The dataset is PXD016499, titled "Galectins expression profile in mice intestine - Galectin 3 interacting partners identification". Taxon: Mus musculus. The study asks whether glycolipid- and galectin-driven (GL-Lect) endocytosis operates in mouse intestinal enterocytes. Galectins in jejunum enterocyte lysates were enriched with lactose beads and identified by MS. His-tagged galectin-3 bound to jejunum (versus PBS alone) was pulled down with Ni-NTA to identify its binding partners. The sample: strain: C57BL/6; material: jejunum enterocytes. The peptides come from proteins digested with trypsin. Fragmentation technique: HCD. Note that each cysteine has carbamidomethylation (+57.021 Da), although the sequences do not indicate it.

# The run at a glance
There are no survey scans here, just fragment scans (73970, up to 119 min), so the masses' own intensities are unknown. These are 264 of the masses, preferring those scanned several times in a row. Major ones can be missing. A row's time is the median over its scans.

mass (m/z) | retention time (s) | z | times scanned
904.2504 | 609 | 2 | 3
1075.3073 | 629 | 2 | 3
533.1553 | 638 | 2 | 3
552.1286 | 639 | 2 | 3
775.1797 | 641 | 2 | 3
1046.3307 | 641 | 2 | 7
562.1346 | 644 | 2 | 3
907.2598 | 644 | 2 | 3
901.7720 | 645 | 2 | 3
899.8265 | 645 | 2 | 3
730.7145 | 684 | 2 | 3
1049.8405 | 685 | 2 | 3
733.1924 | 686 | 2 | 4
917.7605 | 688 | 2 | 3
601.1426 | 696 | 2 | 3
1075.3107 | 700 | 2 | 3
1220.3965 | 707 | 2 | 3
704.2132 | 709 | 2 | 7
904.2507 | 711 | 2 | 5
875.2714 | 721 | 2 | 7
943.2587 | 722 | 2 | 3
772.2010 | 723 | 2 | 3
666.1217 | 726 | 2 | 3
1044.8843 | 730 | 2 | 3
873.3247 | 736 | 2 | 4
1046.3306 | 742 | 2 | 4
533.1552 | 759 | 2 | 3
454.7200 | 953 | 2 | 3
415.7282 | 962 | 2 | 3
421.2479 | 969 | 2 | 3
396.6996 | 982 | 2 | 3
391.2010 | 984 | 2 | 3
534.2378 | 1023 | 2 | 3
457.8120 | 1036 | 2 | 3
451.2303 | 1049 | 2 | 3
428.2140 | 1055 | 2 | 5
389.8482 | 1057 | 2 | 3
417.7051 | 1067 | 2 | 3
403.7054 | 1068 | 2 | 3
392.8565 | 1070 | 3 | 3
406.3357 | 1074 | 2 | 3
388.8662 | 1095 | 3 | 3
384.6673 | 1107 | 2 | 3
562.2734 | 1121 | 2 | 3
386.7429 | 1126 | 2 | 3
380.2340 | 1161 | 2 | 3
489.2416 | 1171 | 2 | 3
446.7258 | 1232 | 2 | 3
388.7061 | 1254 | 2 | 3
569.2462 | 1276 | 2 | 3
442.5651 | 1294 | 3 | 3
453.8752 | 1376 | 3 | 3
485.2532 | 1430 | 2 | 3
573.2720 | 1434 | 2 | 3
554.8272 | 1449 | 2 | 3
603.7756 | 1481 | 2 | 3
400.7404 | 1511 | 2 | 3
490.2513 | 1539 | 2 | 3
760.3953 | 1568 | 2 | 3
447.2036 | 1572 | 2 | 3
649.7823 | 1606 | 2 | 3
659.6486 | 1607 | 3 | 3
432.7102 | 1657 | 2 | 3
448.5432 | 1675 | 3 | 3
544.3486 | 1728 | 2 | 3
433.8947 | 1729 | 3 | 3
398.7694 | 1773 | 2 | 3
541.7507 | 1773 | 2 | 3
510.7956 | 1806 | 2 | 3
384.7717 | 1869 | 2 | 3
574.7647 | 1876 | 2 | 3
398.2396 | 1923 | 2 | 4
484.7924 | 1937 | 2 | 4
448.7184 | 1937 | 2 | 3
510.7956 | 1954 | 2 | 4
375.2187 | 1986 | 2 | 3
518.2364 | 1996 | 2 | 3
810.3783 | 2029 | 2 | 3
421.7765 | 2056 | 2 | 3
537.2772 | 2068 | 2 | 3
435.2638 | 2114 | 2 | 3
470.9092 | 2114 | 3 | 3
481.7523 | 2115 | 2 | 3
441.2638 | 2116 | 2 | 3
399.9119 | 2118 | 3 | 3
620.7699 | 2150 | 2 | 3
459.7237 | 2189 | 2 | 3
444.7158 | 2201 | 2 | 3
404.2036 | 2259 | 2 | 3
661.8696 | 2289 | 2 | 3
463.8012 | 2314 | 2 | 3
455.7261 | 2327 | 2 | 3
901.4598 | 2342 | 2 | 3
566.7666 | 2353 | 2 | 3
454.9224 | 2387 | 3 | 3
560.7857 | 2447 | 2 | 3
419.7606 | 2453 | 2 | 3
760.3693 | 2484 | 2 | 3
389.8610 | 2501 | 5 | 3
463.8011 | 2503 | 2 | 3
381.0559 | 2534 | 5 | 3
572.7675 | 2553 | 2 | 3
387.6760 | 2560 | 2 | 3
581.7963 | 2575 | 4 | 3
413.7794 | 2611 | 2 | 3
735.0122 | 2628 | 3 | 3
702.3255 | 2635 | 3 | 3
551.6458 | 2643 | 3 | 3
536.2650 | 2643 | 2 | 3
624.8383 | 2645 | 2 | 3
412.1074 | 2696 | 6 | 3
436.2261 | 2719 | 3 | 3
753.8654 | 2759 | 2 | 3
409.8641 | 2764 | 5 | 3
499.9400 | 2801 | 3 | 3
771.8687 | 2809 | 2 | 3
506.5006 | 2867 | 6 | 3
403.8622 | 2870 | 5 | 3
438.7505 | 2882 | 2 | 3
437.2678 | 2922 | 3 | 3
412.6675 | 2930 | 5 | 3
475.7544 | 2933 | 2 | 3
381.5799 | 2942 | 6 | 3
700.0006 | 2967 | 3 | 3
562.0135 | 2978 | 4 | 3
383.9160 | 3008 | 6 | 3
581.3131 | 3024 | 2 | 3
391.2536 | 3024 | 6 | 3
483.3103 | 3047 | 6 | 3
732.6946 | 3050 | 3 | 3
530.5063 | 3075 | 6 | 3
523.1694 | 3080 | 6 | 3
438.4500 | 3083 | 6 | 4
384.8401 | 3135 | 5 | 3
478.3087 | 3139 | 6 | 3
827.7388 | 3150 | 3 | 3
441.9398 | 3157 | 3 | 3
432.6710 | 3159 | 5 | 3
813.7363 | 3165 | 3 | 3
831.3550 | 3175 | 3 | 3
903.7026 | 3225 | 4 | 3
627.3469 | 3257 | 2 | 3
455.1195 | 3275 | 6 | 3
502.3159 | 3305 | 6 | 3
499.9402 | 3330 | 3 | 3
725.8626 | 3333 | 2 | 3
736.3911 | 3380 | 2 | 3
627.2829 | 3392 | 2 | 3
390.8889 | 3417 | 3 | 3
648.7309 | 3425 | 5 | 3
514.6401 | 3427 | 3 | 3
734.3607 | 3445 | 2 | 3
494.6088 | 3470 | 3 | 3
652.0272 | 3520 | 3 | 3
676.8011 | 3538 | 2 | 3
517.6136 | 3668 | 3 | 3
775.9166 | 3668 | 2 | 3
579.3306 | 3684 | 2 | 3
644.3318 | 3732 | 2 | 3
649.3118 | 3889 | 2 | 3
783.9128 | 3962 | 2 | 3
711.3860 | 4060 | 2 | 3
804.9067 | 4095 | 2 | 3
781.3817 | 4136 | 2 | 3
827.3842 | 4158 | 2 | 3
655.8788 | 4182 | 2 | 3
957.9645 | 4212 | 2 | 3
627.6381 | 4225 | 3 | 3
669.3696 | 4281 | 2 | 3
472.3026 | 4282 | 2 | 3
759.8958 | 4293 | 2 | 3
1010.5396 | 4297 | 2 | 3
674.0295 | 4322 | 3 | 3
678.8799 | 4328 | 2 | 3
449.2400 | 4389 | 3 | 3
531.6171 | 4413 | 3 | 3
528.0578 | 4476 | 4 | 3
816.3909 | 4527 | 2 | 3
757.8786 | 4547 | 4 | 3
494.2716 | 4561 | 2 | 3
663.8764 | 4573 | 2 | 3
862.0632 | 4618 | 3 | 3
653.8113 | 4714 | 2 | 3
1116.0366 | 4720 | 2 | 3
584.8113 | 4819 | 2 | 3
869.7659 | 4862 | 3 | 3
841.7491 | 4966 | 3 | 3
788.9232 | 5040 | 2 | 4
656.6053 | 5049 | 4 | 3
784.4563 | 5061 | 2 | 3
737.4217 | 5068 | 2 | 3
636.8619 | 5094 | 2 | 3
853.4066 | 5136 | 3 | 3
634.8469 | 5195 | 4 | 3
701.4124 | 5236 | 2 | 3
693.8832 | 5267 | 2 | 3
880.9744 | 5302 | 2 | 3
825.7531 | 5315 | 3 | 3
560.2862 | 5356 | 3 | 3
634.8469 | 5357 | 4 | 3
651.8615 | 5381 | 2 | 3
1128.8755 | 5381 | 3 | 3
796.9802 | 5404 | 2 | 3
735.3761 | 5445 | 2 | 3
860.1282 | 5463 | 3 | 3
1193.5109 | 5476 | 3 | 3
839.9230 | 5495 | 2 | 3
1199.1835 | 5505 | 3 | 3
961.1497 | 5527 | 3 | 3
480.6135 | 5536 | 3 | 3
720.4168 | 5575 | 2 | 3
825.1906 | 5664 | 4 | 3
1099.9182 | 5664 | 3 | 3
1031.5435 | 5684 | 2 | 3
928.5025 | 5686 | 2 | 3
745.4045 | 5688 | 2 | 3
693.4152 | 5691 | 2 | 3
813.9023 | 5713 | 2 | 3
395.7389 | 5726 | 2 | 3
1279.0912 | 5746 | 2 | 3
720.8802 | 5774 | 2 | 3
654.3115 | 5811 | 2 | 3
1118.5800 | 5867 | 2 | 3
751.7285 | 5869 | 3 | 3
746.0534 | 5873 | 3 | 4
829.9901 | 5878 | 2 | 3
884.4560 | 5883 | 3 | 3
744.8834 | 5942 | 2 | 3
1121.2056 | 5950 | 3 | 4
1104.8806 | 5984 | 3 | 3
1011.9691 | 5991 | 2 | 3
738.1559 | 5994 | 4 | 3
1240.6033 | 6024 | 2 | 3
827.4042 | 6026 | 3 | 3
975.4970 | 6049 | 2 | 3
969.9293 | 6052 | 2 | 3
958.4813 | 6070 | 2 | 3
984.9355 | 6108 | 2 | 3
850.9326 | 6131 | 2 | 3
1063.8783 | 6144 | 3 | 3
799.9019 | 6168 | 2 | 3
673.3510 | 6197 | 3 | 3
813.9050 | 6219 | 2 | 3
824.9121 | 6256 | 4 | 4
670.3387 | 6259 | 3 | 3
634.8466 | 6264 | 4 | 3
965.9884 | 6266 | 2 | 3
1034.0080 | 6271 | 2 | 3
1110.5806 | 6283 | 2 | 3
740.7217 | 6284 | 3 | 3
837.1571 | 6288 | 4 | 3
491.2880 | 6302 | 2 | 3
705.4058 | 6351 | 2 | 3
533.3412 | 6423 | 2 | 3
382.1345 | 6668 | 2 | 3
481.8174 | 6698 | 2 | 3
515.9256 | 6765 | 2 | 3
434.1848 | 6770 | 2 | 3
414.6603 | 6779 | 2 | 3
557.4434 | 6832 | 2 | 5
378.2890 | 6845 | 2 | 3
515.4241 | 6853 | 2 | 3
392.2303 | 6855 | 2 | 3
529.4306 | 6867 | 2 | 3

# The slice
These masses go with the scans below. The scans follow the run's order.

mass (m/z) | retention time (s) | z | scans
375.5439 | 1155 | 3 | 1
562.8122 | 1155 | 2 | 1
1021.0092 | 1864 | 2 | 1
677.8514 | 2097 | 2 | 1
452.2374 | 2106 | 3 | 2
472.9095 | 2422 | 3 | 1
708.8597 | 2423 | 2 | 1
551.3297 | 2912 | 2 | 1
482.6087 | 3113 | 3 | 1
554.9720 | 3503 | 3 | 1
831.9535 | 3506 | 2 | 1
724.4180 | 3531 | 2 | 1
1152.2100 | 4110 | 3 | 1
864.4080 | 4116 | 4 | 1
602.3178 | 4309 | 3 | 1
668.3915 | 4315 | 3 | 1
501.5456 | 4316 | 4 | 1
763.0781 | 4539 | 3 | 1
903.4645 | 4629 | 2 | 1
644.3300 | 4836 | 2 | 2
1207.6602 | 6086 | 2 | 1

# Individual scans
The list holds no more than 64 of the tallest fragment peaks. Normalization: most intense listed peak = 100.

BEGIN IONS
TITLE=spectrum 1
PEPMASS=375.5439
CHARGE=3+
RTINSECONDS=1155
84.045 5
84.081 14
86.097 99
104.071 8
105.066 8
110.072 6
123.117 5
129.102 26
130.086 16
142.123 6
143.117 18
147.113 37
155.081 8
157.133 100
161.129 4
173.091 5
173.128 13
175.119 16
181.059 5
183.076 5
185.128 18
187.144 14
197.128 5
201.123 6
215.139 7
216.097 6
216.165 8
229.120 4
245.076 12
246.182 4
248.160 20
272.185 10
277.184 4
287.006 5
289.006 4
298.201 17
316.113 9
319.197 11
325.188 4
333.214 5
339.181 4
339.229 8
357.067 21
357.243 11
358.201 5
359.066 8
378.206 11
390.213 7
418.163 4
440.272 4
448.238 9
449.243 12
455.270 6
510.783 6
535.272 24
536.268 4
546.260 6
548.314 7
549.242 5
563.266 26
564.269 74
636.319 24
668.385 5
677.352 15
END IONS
Fragment assignments:
84.045 imm. Q-NH3
84.081 imm. K-NH3
86.097 imm. L/I
110.072 imm. H
129.102 y1-H2O
130.086 y1-NH3
147.113 y1
216.097 b2
277.184 y4²⁺
390.213 y6-NH3²⁺
440.272 y3
455.270 y7²⁺
510.783 y8-NH3²⁺
668.385 y5
Plausible peptides:
- SQLQDLHRK | 99%
Looks chimeric with: LTSDSVK, 2+, precursor 375.21. Ions: b2 215.139, y2 246.182, y3 333.214, y4 448.238, y5 535.272, y6 636.319

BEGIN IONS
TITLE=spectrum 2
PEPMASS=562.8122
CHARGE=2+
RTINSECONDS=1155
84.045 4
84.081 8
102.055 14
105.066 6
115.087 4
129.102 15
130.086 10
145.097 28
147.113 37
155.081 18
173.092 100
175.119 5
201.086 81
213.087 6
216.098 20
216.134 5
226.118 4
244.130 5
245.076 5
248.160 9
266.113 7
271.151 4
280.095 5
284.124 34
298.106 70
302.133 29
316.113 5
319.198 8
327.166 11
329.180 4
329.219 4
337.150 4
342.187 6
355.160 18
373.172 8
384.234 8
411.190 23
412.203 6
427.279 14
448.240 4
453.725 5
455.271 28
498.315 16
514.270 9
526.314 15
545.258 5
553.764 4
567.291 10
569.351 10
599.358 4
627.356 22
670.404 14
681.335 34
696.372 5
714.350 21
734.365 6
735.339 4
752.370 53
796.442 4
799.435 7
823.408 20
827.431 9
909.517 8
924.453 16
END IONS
Same neutral mass as scan 1, in a different charge state and at about the same time. Shared peaks include scan 1's b2, y1 and y7²⁺.
Fragment assignments:
84.045 imm. Q-NH3
84.081 imm. K-NH3
129.102 y1-H2O
130.086 y1-NH3
147.113 y1
216.098 b2
329.180 b3
455.271 y7²⁺
796.442 y6
909.517 y7
Plausible peptides:
- SQLQDLHRK | 85%

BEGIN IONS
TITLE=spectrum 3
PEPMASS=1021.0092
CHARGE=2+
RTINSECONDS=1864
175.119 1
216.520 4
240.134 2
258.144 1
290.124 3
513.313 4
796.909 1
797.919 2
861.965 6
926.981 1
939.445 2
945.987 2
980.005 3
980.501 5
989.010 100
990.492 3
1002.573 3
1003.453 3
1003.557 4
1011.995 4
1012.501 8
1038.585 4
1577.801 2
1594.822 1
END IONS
Fragment assignments:
175.119 y1
240.134 internal-PAA
513.313 y5
797.919 y16²⁺
861.965 y17²⁺
939.445 b9-CH4SO
989.010 precursor-CH4SO²⁺
1003.453 b9
1011.995 precursor-H2O²⁺
1012.501 precursor-NH3²⁺
1038.585 y10
1577.801 y16-NH3
1594.822 y16
Plausible peptides:
- (ac)-M(ox)EKPAASTEPQGSRPALGR | 90%

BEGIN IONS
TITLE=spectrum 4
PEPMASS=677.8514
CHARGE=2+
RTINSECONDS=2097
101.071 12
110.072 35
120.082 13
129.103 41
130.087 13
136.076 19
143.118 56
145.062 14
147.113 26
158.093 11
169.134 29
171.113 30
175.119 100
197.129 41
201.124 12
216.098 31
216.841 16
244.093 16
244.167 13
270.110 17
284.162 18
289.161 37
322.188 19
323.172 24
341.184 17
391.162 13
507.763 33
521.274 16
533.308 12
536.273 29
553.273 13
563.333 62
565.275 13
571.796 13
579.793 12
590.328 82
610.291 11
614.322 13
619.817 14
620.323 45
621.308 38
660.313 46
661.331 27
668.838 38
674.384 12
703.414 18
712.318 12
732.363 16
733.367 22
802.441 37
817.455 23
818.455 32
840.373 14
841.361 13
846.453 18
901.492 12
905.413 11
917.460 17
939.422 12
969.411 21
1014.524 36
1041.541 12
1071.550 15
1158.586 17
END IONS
Fragment assignments:
158.093 y1-NH3
169.134 a2
175.119 y1
197.129 b2
244.093 internal-DGA
270.110 internal-GPD
284.162 b3
323.172 b4-H2O
341.184 b4
507.763 y9²⁺
536.273 y10²⁺
579.793 y11²⁺
610.291 b7
668.838 precursor-H2O²⁺
674.384 y5
802.441 y7
917.460 y8
939.422 b10
1014.524 y9
1071.550 y10
1158.586 y11
Plausible peptides:
- (+26)-LGSGPDGAEEIKR | 35%

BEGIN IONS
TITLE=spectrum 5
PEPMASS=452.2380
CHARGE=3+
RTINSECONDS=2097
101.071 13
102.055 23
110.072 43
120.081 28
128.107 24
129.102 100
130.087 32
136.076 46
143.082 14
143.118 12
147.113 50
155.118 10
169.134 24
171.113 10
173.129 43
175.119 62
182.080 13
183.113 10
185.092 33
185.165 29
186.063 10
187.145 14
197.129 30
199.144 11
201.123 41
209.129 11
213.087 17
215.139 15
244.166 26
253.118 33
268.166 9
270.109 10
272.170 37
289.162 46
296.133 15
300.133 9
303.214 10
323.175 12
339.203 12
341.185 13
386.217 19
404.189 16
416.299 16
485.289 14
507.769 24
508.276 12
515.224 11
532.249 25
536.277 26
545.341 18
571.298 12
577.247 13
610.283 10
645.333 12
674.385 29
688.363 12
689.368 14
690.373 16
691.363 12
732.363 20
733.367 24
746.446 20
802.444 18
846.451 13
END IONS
Fragment assignments:
102.055 imm. E
169.134 a2
175.119 y1
197.129 b2
270.109 internal-GPD
303.214 y2
323.175 b4-H2O
341.185 b4
416.299 y3
507.769 y9²⁺
536.277 y10²⁺
545.341 y4
610.283 b7
674.385 y5
802.444 y7
Plausible peptides:
- (+26)-LGSGPDGAEEIKR | 85%

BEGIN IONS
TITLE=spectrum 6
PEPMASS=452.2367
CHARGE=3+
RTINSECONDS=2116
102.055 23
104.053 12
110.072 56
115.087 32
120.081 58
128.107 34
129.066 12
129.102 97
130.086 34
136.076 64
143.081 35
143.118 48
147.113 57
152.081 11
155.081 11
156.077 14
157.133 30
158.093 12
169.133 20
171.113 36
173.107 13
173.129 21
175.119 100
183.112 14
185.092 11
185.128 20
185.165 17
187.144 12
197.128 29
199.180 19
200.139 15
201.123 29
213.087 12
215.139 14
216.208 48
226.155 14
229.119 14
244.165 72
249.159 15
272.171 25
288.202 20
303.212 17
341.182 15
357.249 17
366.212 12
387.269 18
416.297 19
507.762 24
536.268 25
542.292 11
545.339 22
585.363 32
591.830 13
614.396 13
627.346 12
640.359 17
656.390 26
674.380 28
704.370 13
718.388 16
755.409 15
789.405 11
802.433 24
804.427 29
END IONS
The same precursor as scan 5 and at about the same time. The peaks in common include scan 5's y1, y2, y3, y4, y5, y7, y9²⁺ and y10²⁺.
Fragment assignments:
102.055 imm. E
158.093 y1-NH3
169.133 a2
175.119 y1
197.128 b2
200.139 y3-NH3²⁺
303.212 y2
341.182 b4
416.297 y3
507.762 y9²⁺
536.268 y10²⁺
545.339 y4
674.380 y5
802.433 y7
Plausible peptides:
- (+26)-LGSGPDGAEEIKR | 85%

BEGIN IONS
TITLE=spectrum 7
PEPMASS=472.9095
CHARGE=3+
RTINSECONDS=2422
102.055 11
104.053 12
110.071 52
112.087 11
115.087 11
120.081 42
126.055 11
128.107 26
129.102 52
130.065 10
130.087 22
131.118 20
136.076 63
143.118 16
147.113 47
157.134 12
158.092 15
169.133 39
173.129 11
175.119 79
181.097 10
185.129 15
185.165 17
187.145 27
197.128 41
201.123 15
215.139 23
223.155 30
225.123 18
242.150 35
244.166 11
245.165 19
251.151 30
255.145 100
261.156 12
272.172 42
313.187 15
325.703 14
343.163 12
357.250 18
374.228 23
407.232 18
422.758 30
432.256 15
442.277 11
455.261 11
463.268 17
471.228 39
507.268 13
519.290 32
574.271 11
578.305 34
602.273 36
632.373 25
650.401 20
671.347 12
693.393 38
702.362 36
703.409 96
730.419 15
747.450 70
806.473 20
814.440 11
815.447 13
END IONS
Fragment assignments:
102.055 imm. E
104.053 imm. M
112.087 imm. R-NH3
129.102 y1-H2O
130.087 y1-NH3
147.113 y1
357.250 y3
471.228 b5
574.271 a6
602.273 b6
702.362 y6
815.447 y7
Plausible peptides:
- RGAGEMLSEEPLK | 90%

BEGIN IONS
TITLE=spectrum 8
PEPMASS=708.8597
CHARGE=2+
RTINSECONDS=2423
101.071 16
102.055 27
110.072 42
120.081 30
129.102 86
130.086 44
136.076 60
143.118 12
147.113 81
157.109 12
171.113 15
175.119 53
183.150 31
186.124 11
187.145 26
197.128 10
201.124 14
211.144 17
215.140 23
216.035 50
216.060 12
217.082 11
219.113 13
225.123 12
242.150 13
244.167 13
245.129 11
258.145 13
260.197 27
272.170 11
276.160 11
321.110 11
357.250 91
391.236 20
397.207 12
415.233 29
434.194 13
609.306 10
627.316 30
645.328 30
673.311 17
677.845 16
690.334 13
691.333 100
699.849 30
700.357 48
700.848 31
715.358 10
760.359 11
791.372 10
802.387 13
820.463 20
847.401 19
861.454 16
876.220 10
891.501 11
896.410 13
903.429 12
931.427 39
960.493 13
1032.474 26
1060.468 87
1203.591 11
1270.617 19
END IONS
Fragment assignments:
102.055 imm. E
129.102 y1-H2O
130.086 y1-NH3
147.113 y1
260.197 y2
357.250 y3
699.849 precursor-H2O²⁺
700.357 precursor-NH3²⁺
715.358 b7
802.387 b8
903.429 a9
931.427 b9
1032.474 a10
1060.468 b10
1203.591 y11
1270.617 b12
Plausible peptides:
- RGAGEMLSEEPLK | 99%

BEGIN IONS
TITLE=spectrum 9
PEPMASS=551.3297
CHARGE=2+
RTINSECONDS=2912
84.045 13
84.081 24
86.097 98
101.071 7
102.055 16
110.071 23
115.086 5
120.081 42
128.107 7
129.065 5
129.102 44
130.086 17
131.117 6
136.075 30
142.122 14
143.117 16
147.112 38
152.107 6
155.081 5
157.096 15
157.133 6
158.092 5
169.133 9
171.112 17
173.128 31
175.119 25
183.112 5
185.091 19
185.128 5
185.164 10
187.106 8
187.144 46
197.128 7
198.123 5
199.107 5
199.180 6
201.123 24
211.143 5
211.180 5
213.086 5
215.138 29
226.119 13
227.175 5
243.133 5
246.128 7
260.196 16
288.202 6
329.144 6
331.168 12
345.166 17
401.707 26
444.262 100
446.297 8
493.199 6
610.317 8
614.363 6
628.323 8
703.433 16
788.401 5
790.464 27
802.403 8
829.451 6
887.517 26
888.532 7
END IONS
Fragment assignments:
84.081 imm. K-NH3
86.097 imm. L/I
129.102 y1-H2O
130.086 y1-NH3
147.112 y1
157.096 internal-PS-CO
171.112 internal-TP-CO
173.128 internal-SI-CO
183.112 internal-SI-H2O
185.091 internal-PS
187.106 internal-SV
187.144 a2
197.128 b2-H2O
199.107 internal-TP
201.123 internal-SI
215.138 b2
260.196 y2
329.144 internal-PSGS
444.262 y9²⁺
446.297 y4
703.433 y7
790.464 y8
887.517 y9
Plausible peptides:
- LTPSGSISVIK | 99%

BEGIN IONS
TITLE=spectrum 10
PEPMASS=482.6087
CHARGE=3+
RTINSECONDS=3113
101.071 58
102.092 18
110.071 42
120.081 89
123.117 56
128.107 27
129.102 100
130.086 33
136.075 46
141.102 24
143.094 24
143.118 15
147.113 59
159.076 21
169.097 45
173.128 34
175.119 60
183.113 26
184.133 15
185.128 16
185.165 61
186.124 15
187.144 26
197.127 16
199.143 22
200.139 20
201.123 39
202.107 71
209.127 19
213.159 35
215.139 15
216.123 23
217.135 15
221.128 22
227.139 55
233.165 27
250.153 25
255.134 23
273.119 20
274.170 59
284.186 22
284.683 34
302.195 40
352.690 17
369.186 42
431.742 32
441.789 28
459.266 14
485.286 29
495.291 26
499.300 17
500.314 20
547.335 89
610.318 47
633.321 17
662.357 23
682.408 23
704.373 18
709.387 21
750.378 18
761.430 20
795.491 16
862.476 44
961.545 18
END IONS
Fragment assignments:
101.071 imm. Q
120.081 imm. F
175.119 y1
273.119 b3
274.170 y4²⁺
431.742 y7²⁺
547.335 y4
662.357 y5
761.430 y6
862.476 y7
961.545 y8
Plausible peptides:
- GSQVLVTVDPKFR | 99%

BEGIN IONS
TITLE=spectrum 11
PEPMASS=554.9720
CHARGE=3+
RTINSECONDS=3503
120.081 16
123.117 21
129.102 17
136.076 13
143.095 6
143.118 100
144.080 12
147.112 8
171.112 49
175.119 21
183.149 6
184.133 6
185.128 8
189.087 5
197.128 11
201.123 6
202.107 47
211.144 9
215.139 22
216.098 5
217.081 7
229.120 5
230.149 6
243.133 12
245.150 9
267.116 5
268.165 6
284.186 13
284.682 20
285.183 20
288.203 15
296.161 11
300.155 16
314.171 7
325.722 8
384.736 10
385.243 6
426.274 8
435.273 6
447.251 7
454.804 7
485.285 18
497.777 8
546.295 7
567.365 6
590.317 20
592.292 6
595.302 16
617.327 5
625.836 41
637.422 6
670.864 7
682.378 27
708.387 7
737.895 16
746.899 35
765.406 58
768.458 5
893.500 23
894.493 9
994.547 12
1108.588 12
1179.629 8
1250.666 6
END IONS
Fragment assignments:
120.081 imm. F
143.118 a2
171.112 b2
175.119 y1
185.128 internal-LA
201.123 internal-VE-CO
215.139 internal-EL-CO
216.098 internal-NT
229.120 internal-VE
230.149 internal-TK
243.133 internal-EL
288.203 y2
296.161 internal-ELA-H2O
300.155 b3
314.171 internal-ELA
435.273 y3
447.251 y7²⁺
497.777 y8²⁺
590.317 y10²⁺
595.302 y4
617.327 y11-NH3²⁺
625.836 y11²⁺
682.378 y12²⁺
708.387 y5
737.895 y13-H2O²⁺
746.899 y13²⁺
765.406 y6
893.500 y7
994.547 y8
1108.588 y9
1179.629 y10
1250.666 y11
Plausible peptides:
- AVELAANTKGICFIR | 99%

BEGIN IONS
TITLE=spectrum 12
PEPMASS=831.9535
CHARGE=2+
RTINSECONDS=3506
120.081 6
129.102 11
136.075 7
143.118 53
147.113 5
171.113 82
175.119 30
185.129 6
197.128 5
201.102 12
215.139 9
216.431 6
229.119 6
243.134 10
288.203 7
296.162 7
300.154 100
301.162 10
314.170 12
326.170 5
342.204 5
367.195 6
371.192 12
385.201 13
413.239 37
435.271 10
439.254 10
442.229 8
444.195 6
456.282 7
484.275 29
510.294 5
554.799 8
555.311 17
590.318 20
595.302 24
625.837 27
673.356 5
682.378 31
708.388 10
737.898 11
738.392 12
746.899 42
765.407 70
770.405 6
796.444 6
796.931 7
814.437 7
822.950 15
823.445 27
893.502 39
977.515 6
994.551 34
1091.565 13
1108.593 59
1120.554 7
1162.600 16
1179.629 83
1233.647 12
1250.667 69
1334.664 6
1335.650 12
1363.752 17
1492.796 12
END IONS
The same neutral mass as scan 11, in a different charge state and at about the same time. Recurring here: that scan's y8, y9, y10, y10²⁺, y11, y11²⁺, y12²⁺ and y13²⁺.
Fragment assignments:
120.081 imm. F
143.118 a2
171.113 b2
175.119 y1
185.129 internal-LA
215.139 internal-EL-CO
229.119 internal-VE
243.134 internal-EL
288.203 y2
296.162 internal-ELA-H2O
300.154 b3
314.170 internal-ELA
342.204 internal-VEL
413.239 b4
435.271 y3
456.282 a5
484.275 b5
554.799 y9²⁺
555.311 b6
590.318 y10²⁺
595.302 y4
625.837 y11²⁺
682.378 y12²⁺
708.388 y5
737.898 y13-H2O²⁺
738.392 y13-NH3²⁺
746.899 y13²⁺
765.407 y6
770.405 b8
822.950 precursor-H2O²⁺
823.445 precursor-NH3²⁺
893.502 y7
977.515 y8-NH3
994.551 y8
1091.565 y9-NH3
1108.593 y9
1162.600 y10-NH3
1179.629 y10
1233.647 y11-NH3
1250.667 y11
1363.752 y12
1492.796 y13
Plausible peptides:
- AVELAANTKGICFIR | 99%

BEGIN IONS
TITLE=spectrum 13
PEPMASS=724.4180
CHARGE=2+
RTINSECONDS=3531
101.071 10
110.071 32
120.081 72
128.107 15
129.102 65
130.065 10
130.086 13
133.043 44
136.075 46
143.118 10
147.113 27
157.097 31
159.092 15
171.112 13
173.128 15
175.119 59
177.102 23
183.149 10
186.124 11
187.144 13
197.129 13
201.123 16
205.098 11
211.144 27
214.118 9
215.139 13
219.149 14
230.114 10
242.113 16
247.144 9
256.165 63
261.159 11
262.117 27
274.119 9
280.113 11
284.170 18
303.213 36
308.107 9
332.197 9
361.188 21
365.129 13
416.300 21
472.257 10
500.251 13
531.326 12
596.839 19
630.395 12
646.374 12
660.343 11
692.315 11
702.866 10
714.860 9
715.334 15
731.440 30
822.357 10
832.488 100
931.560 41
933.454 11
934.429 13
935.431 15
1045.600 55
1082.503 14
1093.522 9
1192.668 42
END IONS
Fragment assignments:
120.081 imm. F
129.102 a2
157.097 b2
173.128 internal-VT-CO
175.119 y1
186.124 internal-NV-CO
201.123 internal-VT
214.118 internal-NV
219.149 internal-VF-CO
247.144 internal-VF
256.165 b3
262.117 internal-FN
303.213 y2
361.188 internal-VFN
416.300 y3
500.251 b5-NH3
531.326 y4
596.839 y10²⁺
630.395 y5
646.374 y11²⁺
731.440 y6
832.488 y7
931.560 y8
1045.600 y9
1192.668 y10
Plausible peptides:
- GVVFNVTTVDLKR | 99%

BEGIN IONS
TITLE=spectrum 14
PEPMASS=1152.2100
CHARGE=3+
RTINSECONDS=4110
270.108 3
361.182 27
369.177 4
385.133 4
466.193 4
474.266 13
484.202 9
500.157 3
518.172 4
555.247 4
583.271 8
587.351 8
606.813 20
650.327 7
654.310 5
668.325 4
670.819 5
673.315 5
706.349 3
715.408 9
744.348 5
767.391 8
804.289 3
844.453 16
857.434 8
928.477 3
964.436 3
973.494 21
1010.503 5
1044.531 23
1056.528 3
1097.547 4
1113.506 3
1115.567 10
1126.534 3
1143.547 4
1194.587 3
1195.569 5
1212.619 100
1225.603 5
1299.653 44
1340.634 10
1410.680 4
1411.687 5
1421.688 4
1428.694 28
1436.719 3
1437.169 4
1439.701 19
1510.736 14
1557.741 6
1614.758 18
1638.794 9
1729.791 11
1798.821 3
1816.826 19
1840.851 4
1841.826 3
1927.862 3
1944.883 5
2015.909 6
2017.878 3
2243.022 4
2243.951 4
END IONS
Fragment assignments:
270.108 internal-DGP
361.182 y3
369.177 b4
385.133 internal-DGPD
466.193 b5-H2O
474.266 y4
484.202 b5
583.271 b6
587.351 y5
606.813 y11²⁺
650.327 y12²⁺
654.310 b7
670.819 b13²⁺
715.408 y6
767.391 b8
844.453 y7
964.436 y18-NH3²⁺
973.494 y8
1044.531 y9
1097.547 b11
1115.567 y10
1212.619 y11
1299.653 y12
1340.634 b13
1410.680 y13-H2O
1411.687 y13-H2O 13C
1421.688 b14-H2O
1428.694 y13
1439.701 b14
1510.736 b15
1557.741 y14
1614.758 y15
1638.794 b16
1729.791 y16
1798.821 y17-H2O
1816.826 y17
1840.851 b18
1927.862 y18-NH3
1944.883 y18
2015.909 y19
Plausible peptides:
- VDGPDVALKDSDQVAQSDGEESPAAEEQLLGER | 98%

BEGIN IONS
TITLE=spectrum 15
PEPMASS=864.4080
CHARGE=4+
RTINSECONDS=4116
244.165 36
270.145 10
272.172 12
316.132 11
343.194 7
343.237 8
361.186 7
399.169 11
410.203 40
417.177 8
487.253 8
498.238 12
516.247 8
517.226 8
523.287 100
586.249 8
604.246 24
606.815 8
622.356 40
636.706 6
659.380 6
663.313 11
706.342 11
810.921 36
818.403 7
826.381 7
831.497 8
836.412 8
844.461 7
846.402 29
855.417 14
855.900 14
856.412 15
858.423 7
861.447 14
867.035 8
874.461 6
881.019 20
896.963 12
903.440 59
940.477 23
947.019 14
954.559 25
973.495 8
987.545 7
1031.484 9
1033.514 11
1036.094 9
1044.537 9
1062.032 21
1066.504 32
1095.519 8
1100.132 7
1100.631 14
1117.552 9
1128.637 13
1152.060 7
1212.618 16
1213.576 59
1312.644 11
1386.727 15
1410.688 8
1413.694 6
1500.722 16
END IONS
The same neutral mass as scan 14, at another charge and at about the same time. Recurring here: that scan's y3, y7, y8, y9, y11 and y11²⁺.
Fragment assignments:
361.186 y3
487.253 y8²⁺
606.815 y11²⁺
706.342 y13-NH3²⁺
844.461 y7
973.495 y8
1044.537 y9
1212.618 y11
1410.688 y13-H2O
Plausible peptides:
- VDGPDVALKDSDQVAQSDGEESPAAEEQLLGER | 60%

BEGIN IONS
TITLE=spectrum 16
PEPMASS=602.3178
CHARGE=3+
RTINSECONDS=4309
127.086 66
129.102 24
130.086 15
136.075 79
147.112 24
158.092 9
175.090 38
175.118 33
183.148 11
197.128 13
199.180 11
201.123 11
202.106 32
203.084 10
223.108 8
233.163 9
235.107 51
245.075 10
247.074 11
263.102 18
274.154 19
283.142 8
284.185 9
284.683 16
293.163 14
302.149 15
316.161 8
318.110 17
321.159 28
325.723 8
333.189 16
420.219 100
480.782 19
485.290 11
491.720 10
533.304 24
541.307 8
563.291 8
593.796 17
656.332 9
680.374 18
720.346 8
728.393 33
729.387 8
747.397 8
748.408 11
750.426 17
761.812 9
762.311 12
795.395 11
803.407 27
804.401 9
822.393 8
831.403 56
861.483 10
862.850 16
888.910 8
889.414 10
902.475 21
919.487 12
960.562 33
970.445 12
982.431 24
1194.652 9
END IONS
Fragment assignments:
136.075 imm. Y
158.092 y1-NH3
175.118 y1
223.108 a2
480.782 y8²⁺
750.426 y6
960.562 y8
1194.652 y10
Plausible peptides:
- YSNFVSFPLYLNGKR | 90%
Looks chimeric with: AMDFYDPARHEEFDFISGTR, 4+, precursor 601.77. Ions: b2 203.084, b3 318.110, y3 333.189, y4 420.219, y5 533.304, y6 680.374, y7 795.395

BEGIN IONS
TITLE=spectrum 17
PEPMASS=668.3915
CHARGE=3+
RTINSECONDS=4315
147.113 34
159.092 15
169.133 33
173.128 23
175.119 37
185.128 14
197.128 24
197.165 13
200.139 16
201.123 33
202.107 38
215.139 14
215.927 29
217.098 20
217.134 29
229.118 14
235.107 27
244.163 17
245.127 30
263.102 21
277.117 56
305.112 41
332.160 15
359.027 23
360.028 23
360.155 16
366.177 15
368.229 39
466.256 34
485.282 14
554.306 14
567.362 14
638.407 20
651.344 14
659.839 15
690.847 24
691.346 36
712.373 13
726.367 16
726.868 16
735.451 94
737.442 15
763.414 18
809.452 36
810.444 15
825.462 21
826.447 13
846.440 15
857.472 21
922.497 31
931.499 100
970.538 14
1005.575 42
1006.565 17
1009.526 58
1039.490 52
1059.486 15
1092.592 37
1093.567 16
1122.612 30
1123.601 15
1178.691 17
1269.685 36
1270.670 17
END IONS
Fragment assignments:
175.119 y1
368.229 y7²⁺
638.407 y6
712.373 b7
735.451 y7
825.462 b8
922.497 b9
1122.612 b11-H2O
1178.691 y11
Plausible peptides:
- GVHTFLGIPFAKPPVGPLR | 70%

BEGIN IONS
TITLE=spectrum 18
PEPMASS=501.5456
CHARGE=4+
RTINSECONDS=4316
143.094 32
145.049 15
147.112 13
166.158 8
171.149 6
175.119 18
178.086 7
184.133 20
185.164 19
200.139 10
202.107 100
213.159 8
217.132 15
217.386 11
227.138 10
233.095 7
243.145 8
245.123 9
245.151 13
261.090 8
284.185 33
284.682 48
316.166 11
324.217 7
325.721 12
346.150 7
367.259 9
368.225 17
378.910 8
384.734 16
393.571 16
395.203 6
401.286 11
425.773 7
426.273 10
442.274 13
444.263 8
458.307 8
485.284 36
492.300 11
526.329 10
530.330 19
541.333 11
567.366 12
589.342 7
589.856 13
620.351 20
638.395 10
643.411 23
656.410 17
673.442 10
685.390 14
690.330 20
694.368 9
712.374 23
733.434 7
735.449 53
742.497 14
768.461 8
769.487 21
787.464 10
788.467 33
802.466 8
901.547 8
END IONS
Fragment assignments:
175.119 y1
368.225 y7²⁺
393.571 y11³⁺
395.203 b4
442.274 y4
541.333 y10²⁺
589.856 y11²⁺
638.395 y6
694.368 b7-H2O
712.374 b7
735.449 y7
Plausible peptides:
- GVHTFLGIPFAKPPVGPLR | 90%

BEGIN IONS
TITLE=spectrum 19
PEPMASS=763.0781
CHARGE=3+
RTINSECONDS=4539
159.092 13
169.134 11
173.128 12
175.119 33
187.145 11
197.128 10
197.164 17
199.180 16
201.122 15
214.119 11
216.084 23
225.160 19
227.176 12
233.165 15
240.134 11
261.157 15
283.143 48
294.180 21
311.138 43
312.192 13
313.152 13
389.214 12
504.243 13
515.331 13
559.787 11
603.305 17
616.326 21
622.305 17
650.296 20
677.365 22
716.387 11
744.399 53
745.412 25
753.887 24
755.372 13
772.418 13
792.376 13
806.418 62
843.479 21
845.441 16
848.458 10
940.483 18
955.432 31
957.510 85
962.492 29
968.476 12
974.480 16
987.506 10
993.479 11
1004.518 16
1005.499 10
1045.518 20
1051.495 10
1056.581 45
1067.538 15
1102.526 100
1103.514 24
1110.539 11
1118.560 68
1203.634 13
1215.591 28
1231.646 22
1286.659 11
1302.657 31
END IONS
Fragment assignments:
175.119 y1
313.152 internal-PTN
515.331 y4
559.787 b9²⁺
616.326 b10²⁺
744.399 y6
772.418 b13²⁺
806.418 b6
940.483 y8-NH3
957.510 y8
1004.518 b8
1056.581 y9
1118.560 b9
1231.646 b10
Plausible peptides:
- RPFYIEPTNIVNVNDVIQR | 99%

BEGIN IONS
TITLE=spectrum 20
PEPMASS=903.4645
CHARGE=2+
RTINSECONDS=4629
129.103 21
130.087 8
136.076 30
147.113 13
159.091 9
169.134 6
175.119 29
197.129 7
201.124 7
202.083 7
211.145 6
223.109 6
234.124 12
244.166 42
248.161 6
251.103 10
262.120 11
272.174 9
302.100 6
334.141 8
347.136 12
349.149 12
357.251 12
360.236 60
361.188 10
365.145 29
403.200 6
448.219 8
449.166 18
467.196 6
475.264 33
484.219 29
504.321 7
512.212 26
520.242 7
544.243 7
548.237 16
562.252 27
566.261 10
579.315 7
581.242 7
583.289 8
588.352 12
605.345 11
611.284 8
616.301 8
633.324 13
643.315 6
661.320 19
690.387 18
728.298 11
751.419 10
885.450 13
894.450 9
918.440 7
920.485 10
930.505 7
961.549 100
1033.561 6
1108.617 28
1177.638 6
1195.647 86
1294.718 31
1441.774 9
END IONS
Compared with scan 16, the neutral mass is about 0.98 Da heavier. Shared peaks include scan 16's y1. Moved by the same mass: scan 16's y6 to 751.419, y8 to 961.549, y10 to 1195.647.
Fragment assignments:
136.076 imm. Y
175.119 y1
202.083 internal-SN
211.145 internal-PL
223.109 a2
234.124 internal-NF-CO
251.103 b2
262.120 internal-NF
347.136 b3-H2O
349.149 internal-SNF
360.236 y3
361.188 internal-NFV
365.145 b3
448.219 internal-SNFV
475.264 y4
484.219 a4
512.212 b4
583.289 a5
588.352 y5
611.284 b5
751.419 y6
961.549 y8
1108.617 y9
1177.638 y10-H2O
1195.647 y10
1294.718 y11
1441.774 y12
Plausible peptides:
- YSNFVSFPLYLN(deam)GKR | 99%

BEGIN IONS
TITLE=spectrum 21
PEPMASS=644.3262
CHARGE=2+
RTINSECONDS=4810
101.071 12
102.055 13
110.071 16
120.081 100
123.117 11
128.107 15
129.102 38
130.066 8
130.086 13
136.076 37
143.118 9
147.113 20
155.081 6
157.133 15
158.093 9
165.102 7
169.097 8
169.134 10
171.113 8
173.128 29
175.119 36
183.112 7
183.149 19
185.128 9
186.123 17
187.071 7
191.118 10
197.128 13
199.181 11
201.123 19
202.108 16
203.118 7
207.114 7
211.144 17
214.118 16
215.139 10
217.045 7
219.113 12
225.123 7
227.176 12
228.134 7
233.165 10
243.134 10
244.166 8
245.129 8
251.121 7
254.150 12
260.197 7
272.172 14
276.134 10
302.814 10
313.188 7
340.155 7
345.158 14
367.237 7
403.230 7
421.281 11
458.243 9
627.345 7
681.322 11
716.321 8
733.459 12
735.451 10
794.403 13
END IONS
Fragment assignments:
101.071 imm. Q
120.081 imm. F
136.076 imm. Y
158.093 y1-NH3
175.119 y1
191.118 a2
219.113 b2
403.230 y3
681.322 y5
794.403 y6
Plausible peptides:
- FAFQLYDLDR | 90%

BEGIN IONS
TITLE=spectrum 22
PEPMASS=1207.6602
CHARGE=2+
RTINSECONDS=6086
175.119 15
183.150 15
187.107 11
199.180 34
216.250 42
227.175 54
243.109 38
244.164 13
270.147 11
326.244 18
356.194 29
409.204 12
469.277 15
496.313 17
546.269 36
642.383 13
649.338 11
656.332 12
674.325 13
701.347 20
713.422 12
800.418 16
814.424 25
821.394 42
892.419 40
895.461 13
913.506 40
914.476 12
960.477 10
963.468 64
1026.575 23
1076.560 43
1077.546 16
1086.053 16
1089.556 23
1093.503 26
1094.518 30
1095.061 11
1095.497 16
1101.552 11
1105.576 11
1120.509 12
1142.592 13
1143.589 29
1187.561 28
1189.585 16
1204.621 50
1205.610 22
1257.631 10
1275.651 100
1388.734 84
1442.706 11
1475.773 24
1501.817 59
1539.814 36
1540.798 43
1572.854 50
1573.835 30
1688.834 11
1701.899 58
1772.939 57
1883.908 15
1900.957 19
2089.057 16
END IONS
Fragment assignments:
187.107 internal-VS
199.180 a2
227.175 b2
326.244 b3
409.204 y3
496.313 b5-H2O
546.269 y4
642.383 b6
674.325 y5
713.422 b7
821.394 y6
892.419 y7
913.506 b9
963.468 y8
1026.575 b10
1076.560 y9
1086.053 y20-NH3²⁺
1142.592 y21-NH3²⁺
1204.621 y10
1257.631 y11-H2O
1275.651 y11
1388.734 y12
1501.817 y13
1572.854 y14
1701.899 y15
1772.939 y16
2089.057 y19
Plausible peptides:
- LIVSTQAEALLAQLAAFQHFDK | 99%

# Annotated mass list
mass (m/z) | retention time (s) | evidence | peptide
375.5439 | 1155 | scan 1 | SQLQDLHRK
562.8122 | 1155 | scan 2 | SQLQDLHRK
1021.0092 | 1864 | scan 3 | (ac)-M(ox)EKPAASTEPQGSRPALGR
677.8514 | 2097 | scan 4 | (+26)-LGSGPDGAEEIKR (only a guess)
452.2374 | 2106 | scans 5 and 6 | (+26)-LGSGPDGAEEIKR
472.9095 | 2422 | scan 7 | RGAGEMLSEEPLK
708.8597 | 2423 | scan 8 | RGAGEMLSEEPLK
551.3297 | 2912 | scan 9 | LTPSGSISVIK
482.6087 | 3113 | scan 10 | GSQVLVTVDPKFR
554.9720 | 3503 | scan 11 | AVELAANTKGICFIR
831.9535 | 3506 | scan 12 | AVELAANTKGICFIR
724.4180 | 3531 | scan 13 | GVVFNVTTVDLKR
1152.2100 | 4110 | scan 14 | VDGPDVALKDSDQVAQSDGEESPAAEEQLLGER
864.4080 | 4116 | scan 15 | VDGPDVALKDSDQVAQSDGEESPAAEEQLLGER (uncertain)
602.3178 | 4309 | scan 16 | YSNFVSFPLYLNGKR
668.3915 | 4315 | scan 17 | GVHTFLGIPFAKPPVGPLR (uncertain)
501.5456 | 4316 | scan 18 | GVHTFLGIPFAKPPVGPLR
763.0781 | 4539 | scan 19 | RPFYIEPTNIVNVNDVIQR
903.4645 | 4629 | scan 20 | YSNFVSFPLYLN(deam)GKR
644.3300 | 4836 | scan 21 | FAFQLYDLDR
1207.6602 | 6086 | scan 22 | LIVSTQAEALLAQLAAFQHFDK